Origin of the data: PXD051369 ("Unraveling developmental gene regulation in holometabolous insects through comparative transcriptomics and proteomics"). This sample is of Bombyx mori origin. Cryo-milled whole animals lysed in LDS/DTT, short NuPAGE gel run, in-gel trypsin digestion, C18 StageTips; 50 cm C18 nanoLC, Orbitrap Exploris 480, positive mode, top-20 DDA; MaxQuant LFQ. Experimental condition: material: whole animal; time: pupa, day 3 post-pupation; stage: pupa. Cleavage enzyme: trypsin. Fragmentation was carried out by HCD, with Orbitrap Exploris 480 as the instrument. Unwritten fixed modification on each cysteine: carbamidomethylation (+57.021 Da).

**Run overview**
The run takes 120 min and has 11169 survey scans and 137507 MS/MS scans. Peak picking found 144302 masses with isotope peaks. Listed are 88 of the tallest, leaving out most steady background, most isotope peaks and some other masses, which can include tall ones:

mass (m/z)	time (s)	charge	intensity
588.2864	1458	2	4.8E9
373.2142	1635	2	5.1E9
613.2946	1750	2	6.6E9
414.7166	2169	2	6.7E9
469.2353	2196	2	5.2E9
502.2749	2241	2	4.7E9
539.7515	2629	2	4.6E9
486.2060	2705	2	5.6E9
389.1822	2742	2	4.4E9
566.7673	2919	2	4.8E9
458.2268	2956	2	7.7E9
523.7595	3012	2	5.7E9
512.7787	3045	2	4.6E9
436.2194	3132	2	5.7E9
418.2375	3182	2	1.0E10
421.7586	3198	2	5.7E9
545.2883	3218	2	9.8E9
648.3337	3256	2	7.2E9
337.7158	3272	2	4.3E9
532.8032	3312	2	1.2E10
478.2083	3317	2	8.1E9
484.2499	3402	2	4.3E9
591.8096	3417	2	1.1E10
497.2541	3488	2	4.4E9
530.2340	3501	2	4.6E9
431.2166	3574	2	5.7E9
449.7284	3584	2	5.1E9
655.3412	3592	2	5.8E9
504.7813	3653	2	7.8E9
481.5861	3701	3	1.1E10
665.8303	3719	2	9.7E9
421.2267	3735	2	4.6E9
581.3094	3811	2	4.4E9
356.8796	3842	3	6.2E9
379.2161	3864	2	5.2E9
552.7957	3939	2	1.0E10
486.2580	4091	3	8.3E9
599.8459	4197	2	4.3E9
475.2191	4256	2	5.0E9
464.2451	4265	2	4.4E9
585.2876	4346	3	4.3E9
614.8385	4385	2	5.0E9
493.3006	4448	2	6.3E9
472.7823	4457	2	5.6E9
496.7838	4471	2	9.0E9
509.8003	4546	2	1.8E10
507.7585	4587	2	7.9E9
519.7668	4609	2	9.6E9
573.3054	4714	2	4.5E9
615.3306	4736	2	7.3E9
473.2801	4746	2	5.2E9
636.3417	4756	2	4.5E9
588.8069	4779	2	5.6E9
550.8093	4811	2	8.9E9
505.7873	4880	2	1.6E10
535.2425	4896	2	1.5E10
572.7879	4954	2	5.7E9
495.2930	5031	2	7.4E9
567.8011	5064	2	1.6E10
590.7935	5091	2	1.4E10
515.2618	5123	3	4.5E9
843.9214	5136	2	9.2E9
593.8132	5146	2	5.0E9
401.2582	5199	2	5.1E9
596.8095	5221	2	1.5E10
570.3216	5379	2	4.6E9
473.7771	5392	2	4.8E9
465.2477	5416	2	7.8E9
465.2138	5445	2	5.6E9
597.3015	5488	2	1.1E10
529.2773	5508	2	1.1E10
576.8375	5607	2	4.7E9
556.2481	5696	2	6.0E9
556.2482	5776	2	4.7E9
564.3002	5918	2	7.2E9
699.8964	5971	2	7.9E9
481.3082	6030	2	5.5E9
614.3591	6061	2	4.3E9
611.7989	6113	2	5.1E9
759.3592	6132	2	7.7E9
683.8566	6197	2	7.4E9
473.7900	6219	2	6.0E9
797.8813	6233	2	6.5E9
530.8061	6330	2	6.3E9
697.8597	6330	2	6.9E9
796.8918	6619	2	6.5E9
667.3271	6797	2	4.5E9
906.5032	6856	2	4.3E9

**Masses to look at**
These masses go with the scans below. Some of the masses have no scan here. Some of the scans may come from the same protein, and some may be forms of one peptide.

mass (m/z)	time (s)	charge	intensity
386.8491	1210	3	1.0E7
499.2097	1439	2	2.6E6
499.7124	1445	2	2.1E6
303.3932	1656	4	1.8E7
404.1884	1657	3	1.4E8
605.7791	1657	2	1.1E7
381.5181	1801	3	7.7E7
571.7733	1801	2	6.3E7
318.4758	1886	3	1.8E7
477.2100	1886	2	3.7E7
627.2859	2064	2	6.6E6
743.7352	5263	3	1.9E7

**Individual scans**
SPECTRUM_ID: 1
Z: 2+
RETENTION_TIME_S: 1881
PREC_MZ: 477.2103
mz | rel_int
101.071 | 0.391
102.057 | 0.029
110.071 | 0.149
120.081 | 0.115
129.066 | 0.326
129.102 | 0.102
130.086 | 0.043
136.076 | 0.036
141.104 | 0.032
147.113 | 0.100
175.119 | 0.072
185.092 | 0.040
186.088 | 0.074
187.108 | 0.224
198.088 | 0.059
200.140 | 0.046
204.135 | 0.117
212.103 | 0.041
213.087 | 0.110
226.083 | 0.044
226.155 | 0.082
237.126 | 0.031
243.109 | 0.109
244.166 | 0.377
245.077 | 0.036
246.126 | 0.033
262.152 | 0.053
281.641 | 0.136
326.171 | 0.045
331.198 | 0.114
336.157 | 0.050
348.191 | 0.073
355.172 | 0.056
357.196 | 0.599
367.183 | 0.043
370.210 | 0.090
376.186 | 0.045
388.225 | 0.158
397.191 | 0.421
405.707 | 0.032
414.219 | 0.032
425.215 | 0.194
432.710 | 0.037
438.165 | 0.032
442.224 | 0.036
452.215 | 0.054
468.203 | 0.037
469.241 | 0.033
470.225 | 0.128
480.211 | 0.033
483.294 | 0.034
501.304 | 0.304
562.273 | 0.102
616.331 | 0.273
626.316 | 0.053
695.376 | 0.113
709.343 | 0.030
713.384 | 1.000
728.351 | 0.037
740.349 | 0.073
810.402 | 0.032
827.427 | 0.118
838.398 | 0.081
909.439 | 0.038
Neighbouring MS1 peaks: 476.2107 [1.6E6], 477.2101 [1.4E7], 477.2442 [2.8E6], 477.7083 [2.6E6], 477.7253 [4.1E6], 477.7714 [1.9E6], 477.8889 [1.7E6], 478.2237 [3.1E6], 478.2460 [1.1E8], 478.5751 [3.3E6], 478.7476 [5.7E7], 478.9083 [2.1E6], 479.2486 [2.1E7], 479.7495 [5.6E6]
Possible sequences:
- EDFHYSR (0.90)
Fragment ions:
ion	m/z
y3	425.215
imm H	110.071
y4^2+	281.641
imm F	120.081
y4	562.273
y1	175.119
y5^2+	355.172
y2	262.152
precursor-H2O^2+	468.203
imm Y	136.076
b2	245.077
y5	709.343
a1	102.057

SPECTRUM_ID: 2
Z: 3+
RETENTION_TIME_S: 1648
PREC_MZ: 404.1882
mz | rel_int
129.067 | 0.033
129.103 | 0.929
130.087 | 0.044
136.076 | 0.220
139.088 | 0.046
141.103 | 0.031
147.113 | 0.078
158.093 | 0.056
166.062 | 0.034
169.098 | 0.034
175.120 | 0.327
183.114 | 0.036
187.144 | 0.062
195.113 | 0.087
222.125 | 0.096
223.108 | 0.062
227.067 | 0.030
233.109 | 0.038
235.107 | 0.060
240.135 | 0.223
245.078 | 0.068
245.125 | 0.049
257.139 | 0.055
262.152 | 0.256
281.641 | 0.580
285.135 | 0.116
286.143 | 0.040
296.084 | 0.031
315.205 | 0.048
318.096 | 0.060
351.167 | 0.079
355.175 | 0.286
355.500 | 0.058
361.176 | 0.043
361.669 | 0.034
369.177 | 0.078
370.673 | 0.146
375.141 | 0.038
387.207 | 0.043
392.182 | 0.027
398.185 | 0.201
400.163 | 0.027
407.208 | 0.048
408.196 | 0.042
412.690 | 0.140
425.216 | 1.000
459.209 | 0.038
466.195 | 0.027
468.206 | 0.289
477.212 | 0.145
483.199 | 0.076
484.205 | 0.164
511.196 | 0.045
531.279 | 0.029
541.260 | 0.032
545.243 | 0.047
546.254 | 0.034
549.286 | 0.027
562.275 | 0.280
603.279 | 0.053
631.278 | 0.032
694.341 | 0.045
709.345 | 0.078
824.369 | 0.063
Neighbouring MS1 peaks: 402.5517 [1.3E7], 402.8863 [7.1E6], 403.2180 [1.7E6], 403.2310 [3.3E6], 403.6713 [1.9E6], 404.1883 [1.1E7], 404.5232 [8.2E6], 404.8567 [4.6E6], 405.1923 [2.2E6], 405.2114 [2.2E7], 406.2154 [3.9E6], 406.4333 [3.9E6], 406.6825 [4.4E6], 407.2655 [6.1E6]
Against scan 1, this peptide measures about 257.14 Da heavier. Recurring here: that scan's y1, y2, y3, y4, y4^2+, y5 and y5^2+.
Possible sequences:
- EKEDFHYSR (0.99)
Fragment ions:
ion	m/z
y3	425.216
y4^2+	281.641
y1	175.120
y7-H2O^2+	468.206
y5^2+	355.175
y4	562.275
y2	262.152
b2-H2O	240.135
imm Y	136.076
precursor-H2O^3+	398.185
b4-H2O	484.205
y7^2+	477.212
y6^2+	412.690
FH internal	285.135
y5	709.345
b3-H2O	369.177
ED internal	245.078
y6	824.369
y1-NH3	158.093
FH-CO internal	257.139
y2-NH3	245.125
y3-H2O	407.208
y8^3+	361.176
b5-H2O	631.278
y8^2+	541.260
ED-H2O internal	227.067
DFH internal	400.163

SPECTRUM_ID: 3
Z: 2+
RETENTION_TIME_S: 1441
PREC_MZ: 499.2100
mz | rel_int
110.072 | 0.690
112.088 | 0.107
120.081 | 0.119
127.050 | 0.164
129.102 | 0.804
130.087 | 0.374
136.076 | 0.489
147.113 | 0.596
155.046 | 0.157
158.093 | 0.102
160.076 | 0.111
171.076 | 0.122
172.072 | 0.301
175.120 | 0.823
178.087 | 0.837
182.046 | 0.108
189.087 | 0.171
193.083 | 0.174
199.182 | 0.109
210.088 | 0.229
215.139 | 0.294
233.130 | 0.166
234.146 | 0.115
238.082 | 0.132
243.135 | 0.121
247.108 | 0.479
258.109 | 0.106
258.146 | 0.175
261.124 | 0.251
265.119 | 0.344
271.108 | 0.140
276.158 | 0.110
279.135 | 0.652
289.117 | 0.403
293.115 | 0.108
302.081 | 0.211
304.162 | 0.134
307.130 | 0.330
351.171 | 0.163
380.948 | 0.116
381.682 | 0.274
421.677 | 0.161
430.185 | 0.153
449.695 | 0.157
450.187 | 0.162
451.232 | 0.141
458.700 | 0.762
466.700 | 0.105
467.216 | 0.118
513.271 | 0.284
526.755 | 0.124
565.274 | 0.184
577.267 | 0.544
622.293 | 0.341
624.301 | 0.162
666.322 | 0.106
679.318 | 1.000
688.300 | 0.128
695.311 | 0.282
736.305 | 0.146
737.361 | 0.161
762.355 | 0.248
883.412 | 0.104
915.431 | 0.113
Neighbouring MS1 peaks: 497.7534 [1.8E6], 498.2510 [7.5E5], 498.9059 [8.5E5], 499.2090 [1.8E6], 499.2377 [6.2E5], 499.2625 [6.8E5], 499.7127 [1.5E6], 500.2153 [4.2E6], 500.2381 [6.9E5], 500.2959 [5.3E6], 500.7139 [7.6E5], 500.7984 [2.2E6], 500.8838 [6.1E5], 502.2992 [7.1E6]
Possible sequences:
- GNM[Oxidation]GGNFER (0.99)
Fragment ions:
ion	m/z
y6	679.318
y1	175.120
y5	622.293
b2	172.072
y7-CH4SO	762.355
b3-NH3	302.081
y4	565.274
b2-NH3	155.046
y3	451.232
y2	304.162
imm F	120.081
precursor-CH4SO^2+	467.216
imm R-NH3	112.088
y1-NH3	158.093

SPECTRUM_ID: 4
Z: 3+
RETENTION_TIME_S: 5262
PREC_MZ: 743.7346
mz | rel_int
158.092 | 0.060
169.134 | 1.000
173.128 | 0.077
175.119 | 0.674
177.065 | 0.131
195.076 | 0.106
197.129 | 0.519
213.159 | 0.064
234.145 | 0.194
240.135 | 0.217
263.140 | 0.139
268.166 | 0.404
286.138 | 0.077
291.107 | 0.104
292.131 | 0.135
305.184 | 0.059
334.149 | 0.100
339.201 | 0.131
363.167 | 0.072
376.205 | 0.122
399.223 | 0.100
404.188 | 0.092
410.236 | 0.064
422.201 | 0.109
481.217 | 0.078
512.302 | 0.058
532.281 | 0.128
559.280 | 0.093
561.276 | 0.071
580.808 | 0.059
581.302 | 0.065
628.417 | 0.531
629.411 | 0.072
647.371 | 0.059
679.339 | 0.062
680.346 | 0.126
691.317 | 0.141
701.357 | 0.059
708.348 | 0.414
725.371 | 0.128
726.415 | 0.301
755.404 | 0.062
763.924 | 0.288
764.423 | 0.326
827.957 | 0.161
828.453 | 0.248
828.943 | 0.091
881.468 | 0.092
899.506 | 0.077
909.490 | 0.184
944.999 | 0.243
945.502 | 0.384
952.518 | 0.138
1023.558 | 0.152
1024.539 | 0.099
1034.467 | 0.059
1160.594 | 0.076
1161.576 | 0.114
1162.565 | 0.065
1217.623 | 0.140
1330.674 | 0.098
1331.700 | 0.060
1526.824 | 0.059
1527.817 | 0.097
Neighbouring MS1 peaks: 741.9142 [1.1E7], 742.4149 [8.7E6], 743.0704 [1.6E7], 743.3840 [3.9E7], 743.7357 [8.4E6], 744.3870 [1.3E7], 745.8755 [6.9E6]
Possible sequences: no peptide assigned

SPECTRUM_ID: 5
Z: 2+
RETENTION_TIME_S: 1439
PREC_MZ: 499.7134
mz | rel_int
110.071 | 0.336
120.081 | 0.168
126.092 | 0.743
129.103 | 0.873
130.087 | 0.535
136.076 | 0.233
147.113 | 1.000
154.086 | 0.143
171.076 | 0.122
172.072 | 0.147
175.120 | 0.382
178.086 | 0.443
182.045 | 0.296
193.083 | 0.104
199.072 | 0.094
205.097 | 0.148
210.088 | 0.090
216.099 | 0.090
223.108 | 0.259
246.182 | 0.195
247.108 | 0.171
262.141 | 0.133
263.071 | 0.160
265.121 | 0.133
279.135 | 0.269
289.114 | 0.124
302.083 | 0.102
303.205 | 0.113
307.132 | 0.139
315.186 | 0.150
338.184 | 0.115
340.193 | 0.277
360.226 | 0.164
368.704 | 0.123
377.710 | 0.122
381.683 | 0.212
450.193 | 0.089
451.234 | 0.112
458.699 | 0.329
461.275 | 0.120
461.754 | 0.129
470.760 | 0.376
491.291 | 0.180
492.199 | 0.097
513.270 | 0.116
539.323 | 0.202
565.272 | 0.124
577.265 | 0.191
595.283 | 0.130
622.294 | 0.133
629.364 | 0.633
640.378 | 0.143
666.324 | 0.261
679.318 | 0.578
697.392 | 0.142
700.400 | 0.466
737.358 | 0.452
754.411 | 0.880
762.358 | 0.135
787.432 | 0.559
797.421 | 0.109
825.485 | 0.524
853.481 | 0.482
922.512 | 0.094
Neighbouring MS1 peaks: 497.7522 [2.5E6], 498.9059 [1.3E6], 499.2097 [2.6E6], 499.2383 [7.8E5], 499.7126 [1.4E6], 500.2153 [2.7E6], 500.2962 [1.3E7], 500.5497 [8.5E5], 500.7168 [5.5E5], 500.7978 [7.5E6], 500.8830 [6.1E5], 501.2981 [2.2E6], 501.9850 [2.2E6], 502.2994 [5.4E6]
Possible sequences:
- GNM[Oxidation]GGNFER isolated at M+1 (0.90)
Fragment ions:
ion	m/z
y6	679.318
y1	175.120
imm F	120.081
b2	172.072
y7-CH4SO	762.358
y5	622.294
y4	565.272
y3	451.234
b3-NH3	302.083

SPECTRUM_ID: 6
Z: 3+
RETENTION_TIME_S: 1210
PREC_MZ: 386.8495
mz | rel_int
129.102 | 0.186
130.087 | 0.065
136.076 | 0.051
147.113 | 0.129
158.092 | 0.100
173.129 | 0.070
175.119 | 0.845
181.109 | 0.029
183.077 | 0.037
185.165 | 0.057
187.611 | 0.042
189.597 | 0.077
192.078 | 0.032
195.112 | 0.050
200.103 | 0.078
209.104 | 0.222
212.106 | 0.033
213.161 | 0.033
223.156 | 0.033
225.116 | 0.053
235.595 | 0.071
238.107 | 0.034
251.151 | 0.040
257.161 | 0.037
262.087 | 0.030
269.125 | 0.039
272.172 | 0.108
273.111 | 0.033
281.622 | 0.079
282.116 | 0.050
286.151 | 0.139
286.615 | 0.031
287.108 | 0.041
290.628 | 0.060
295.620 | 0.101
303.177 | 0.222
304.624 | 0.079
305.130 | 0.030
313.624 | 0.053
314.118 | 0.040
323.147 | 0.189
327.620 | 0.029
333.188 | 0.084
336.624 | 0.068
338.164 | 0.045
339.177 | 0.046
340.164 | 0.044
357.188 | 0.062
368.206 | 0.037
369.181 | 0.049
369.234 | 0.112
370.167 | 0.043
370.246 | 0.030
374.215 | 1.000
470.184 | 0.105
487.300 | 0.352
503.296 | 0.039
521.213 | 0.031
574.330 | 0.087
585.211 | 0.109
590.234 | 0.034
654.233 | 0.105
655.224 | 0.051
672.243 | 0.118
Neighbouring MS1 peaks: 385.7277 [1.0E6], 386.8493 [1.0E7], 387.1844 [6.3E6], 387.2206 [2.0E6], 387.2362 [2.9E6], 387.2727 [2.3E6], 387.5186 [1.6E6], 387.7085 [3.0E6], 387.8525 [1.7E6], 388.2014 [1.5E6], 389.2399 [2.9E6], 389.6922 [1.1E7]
Possible sequences:
- AHNM[Oxidation]DSLAQR (0.99)
Fragment ions:
ion	m/z
y3	374.215
y1	175.119
y4	487.300
b2	209.104
y2	303.177
b3	323.147
y2-NH3	286.151
b6	672.243
b5	585.211
b4	470.184
b6-H2O	654.233
y1-NH3	158.092
y5	574.330
AQ internal	200.103
b4^2+	235.595
b6^2+	336.624
y3-NH3	357.188
y3^2+	187.611
b5-CH4SO	521.213
NM[Oxidation] internal	262.087
a2	181.109
b6-H2O^2+	327.620

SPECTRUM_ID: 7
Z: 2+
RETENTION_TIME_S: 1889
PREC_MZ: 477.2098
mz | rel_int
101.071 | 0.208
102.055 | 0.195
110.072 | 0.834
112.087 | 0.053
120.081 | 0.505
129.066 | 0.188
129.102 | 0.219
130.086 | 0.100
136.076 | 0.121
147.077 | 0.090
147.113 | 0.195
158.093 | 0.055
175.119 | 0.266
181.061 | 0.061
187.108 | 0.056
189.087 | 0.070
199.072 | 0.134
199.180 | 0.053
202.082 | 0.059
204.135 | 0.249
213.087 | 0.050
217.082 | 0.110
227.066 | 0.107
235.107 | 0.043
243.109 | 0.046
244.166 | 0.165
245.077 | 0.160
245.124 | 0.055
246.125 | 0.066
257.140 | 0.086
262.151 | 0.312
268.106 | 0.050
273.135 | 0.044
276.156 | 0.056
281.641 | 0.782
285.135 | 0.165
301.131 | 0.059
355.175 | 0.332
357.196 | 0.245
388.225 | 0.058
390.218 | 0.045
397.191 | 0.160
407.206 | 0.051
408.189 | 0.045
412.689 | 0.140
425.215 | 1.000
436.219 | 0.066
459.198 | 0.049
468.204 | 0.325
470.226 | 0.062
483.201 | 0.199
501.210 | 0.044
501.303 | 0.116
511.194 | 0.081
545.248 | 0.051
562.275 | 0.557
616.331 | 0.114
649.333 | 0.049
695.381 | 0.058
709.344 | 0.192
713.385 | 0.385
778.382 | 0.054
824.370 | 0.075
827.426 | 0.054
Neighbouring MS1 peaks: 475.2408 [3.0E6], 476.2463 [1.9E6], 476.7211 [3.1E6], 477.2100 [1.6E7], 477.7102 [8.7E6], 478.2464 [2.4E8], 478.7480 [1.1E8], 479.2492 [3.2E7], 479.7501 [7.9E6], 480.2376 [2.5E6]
Same precursor as scan 1 and at about the same time. Recurring here: scan 1's b2, y1, y2, y3, y4, y4^2+, y5 and y5^2+.
Possible sequences:
- EDFHYSR (0.99)
Fragment ions:
ion	m/z
y3	425.215
imm H	110.072
y4^2+	281.641
y4	562.275
imm F	120.081
y5^2+	355.175
precursor-H2O^2+	468.204
y2	262.151
y1	175.119
a1	102.055
y5	709.344
FH internal	285.135
b2	245.077
y6^2+	412.689
imm Y	136.076
a2	217.082
b2-H2O	227.066
FH-CO internal	257.140
b4-H2O	511.194
y6	824.370
HY internal	301.131
y2-NH3	245.124
y1-NH3	158.093
imm R-NH3	112.087
y4-NH3	545.248
y3-H2O	407.206
y3-NH3	408.189
HY-CO internal	273.135

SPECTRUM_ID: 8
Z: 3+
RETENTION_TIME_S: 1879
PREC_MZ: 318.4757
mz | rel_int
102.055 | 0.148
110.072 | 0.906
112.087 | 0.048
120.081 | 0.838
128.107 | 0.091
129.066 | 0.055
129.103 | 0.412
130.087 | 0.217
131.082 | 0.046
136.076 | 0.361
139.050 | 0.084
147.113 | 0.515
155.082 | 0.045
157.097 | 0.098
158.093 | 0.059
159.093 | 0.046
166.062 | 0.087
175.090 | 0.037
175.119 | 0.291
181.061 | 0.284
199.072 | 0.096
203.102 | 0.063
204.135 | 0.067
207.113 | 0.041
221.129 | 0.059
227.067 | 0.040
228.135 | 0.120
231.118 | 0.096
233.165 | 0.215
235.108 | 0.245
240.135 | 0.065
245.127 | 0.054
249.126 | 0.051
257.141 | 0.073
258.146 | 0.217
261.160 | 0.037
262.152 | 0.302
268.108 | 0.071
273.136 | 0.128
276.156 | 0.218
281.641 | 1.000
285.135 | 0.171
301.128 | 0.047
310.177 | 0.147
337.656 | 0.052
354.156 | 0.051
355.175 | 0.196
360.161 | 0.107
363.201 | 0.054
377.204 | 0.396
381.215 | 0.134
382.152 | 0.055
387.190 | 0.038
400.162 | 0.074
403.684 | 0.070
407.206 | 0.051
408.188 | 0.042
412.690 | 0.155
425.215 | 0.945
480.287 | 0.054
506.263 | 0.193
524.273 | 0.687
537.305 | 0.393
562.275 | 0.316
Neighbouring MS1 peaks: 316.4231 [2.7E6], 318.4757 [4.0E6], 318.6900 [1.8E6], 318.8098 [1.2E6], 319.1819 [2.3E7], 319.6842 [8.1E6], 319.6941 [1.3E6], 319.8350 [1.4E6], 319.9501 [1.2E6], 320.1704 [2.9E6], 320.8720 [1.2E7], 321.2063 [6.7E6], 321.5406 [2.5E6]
Same neutral mass as scan 7, at another charge and at about the same time. The peaks in common include scan 7's y1, y2, y3, y4, y4^2+, y5^2+ and y6^2+.
Possible sequences:
- EDFHYSR (0.99)
Fragment ions:
ion	m/z
y4^2+	281.641
y3	425.215
imm H	110.072
imm F	120.081
imm Y	136.076
y4	562.275
y2	262.152
y1	175.119
y5^2+	355.175
FH internal	285.135
y6^2+	412.690
a1	102.055
HY-CO internal	273.136
DFH internal	400.162
FH-CO internal	257.141
y6-H2O^2+	403.684
y1-NH3	158.093
y2-NH3	245.127
y3-H2O	407.206
imm R-NH3	112.087
HY internal	301.128
y3-NH3	408.188
b2-H2O	227.067

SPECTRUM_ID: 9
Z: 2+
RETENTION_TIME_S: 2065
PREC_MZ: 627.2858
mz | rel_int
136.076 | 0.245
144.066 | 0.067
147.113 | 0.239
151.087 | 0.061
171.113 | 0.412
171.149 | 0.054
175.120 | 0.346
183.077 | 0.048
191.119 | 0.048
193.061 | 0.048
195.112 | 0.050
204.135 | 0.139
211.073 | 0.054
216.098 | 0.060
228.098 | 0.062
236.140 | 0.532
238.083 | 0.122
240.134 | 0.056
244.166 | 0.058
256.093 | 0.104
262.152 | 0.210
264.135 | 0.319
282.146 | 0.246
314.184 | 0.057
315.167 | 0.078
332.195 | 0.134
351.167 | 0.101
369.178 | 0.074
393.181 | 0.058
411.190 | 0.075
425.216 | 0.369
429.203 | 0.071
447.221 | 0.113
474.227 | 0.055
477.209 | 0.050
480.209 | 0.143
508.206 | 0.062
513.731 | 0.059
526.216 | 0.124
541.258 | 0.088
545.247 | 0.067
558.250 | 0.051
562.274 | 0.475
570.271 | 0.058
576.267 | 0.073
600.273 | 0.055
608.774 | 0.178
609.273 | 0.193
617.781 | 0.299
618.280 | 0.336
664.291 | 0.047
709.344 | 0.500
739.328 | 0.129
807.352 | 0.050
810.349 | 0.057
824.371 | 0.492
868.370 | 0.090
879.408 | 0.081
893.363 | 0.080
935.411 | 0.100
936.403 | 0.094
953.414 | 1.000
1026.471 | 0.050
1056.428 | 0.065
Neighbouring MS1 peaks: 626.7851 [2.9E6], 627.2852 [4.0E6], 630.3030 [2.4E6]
Against scan 2, this peptide measures about 43.01 Da heavier. The peaks in common include that scan's y1, y2, y3, y4, y5, y6, y7^2+ and y8^2+.
Possible sequences:
- [Carbamyl]-EKEDFHYSR (0.85)
Fragment ions:
ion	m/z
y7	953.414
y5	709.344
y6	824.371
y4	562.274
y3	425.216
y1	175.120
precursor-H2O^2+	618.280
imm Y	136.076
y2	262.152
y7-H2O	935.411
y8^2+	541.258
y4-NH3	545.247
y7^2+	477.209
y6-NH3	807.352

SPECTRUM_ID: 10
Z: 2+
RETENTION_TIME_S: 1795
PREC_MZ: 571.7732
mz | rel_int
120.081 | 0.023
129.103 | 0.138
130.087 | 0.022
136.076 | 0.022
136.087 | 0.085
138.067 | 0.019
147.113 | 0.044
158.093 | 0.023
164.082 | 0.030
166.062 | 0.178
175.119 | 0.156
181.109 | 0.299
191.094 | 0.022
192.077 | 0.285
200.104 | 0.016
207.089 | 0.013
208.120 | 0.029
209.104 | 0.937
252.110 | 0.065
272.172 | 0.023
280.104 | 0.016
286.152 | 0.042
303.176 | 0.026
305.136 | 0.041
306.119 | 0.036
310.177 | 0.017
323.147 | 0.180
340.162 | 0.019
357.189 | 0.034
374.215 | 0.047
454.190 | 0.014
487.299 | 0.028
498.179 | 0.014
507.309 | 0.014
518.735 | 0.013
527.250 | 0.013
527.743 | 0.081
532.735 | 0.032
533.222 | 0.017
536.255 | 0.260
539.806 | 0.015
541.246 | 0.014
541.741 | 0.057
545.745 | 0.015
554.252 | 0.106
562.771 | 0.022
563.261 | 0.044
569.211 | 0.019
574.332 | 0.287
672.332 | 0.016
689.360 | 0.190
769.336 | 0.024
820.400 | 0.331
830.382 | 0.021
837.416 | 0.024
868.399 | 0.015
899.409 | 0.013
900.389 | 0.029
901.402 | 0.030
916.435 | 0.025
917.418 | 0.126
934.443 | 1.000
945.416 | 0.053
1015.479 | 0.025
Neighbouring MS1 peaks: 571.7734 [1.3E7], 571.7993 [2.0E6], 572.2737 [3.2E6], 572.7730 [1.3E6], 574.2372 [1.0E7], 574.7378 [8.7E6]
Relative to scan 6, this peptide measures about 15.99 Da lighter. Shared peaks include scan 6's b2, b3, y1, y2, y3, y4 and y5. Shifted by that mass: that scan's b4 to 454.190, b5 to 569.211.
Possible sequences:
- AHNMDSLAQR (0.99)
Fragment ions:
ion	m/z
y8	934.443
b2	209.104
y7	820.400
a2	181.109
y5	574.332
y9^2+	536.255
y6	689.360
b3	323.147
y1	175.119
y8-NH3	917.418
y9-NH3^2+	527.743
HN internal	252.110
y3	374.215
precursor-NH3^2+	563.261
y2-NH3	286.152
b3-H2O	305.136
b3-NH3	306.119
y3-NH3	357.189
y4	487.299
y2	303.176
y8-H2O	916.435
b7	769.336
y1-NH3	158.093
precursor-H2O^2+	562.771
b2-H2O	191.094
b5	569.211
AQ internal	200.104
y6-NH3	672.332
HNMD internal	498.179
b4	454.190
y9-H2O^2+	527.250

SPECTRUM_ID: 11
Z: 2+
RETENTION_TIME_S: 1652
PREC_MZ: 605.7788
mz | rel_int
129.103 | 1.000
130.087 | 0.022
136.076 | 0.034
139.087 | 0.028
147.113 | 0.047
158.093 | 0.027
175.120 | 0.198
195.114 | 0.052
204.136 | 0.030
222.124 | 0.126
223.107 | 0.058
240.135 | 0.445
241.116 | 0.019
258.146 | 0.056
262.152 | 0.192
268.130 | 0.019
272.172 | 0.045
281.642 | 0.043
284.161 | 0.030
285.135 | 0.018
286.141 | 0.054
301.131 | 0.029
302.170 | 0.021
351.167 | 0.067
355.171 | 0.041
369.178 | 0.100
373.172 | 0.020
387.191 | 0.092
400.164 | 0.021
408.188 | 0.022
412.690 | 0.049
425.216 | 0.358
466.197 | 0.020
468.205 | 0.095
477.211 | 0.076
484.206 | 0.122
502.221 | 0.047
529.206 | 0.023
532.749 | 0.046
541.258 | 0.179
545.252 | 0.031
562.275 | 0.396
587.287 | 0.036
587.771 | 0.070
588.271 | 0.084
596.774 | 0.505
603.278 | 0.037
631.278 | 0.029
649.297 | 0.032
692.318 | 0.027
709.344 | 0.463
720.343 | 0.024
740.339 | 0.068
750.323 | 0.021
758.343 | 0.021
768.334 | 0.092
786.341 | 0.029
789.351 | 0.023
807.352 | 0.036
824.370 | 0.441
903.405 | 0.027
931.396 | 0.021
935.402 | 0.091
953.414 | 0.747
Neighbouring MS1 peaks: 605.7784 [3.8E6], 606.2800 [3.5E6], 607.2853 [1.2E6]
Same neutral mass as scan 2, in a different charge state and at about the same time. The peaks in common include scan 2's y3, y4, y4^2+, y5, y6, y6^2+, y7^2+ and y8^2+.
Possible sequences:
- EKEDFHYSR (0.99)
Fragment ions:
ion	m/z
y7	953.414
precursor-H2O^2+	596.774
y5	709.344
b2-H2O	240.135
y6	824.370
y4	562.275
y3	425.216
y1	175.120
y2	262.152
y8^2+	541.258
b4-H2O	484.206
b3-H2O	369.178
y7-H2O^2+	468.205
b3	387.191
b6-H2O	768.334
y7-H2O	935.402
y7^2+	477.211
b2	258.146
y6^2+	412.690
b4	502.221
y8-NH3^2+	532.749
y4^2+	281.642
y6-NH3	807.352
imm Y	136.076
y4-NH3	545.252
b6	786.341
b5-H2O	631.278
HY internal	301.131
y1-NH3	158.093
y5-NH3	692.318
EDFH internal	529.206
y3-NH3	408.188
DFH internal	400.164
b7-H2O	931.396
KED internal	373.172
b2-NH3	241.116
FH internal	285.135

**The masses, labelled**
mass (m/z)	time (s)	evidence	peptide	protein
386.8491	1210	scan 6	AHNM[Oxidation]DSLAQR	Uncharacterized protein (A0A8R2M5H8)
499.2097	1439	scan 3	GNM[Oxidation]GGNFER	Uncharacterized protein (A0A8R2M5H8)
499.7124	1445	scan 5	GNM[Oxidation]GGNFER isolated at M+1	Uncharacterized protein (A0A8R2M5H8)
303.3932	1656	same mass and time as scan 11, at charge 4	EKEDFHYSR	Uncharacterized protein (A0A8R2M5H8)
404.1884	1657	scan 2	EKEDFHYSR	Uncharacterized protein (A0A8R2M5H8)
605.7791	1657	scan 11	EKEDFHYSR	Uncharacterized protein (A0A8R2M5H8)
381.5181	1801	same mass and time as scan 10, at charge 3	AHNMDSLAQR	Uncharacterized protein (A0A8R2M5H8)
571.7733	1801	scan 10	AHNMDSLAQR	Uncharacterized protein (A0A8R2M5H8)
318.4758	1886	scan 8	EDFHYSR	Uncharacterized protein (A0A8R2M5H8)
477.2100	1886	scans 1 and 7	EDFHYSR	Uncharacterized protein (A0A8R2M5H8)
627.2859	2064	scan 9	[Carbamyl]-EKEDFHYSR	Uncharacterized protein (A0A8R2M5H8)
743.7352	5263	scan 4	unknown	-

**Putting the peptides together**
- Scans 1, 2, 3, 5, 6, 7, 8, 9, 10 and 11: 4 peptides of Uncharacterized protein (A0A8R2M5H8). These scans cover residues 23-31 and 48-66 of its 1151 residues.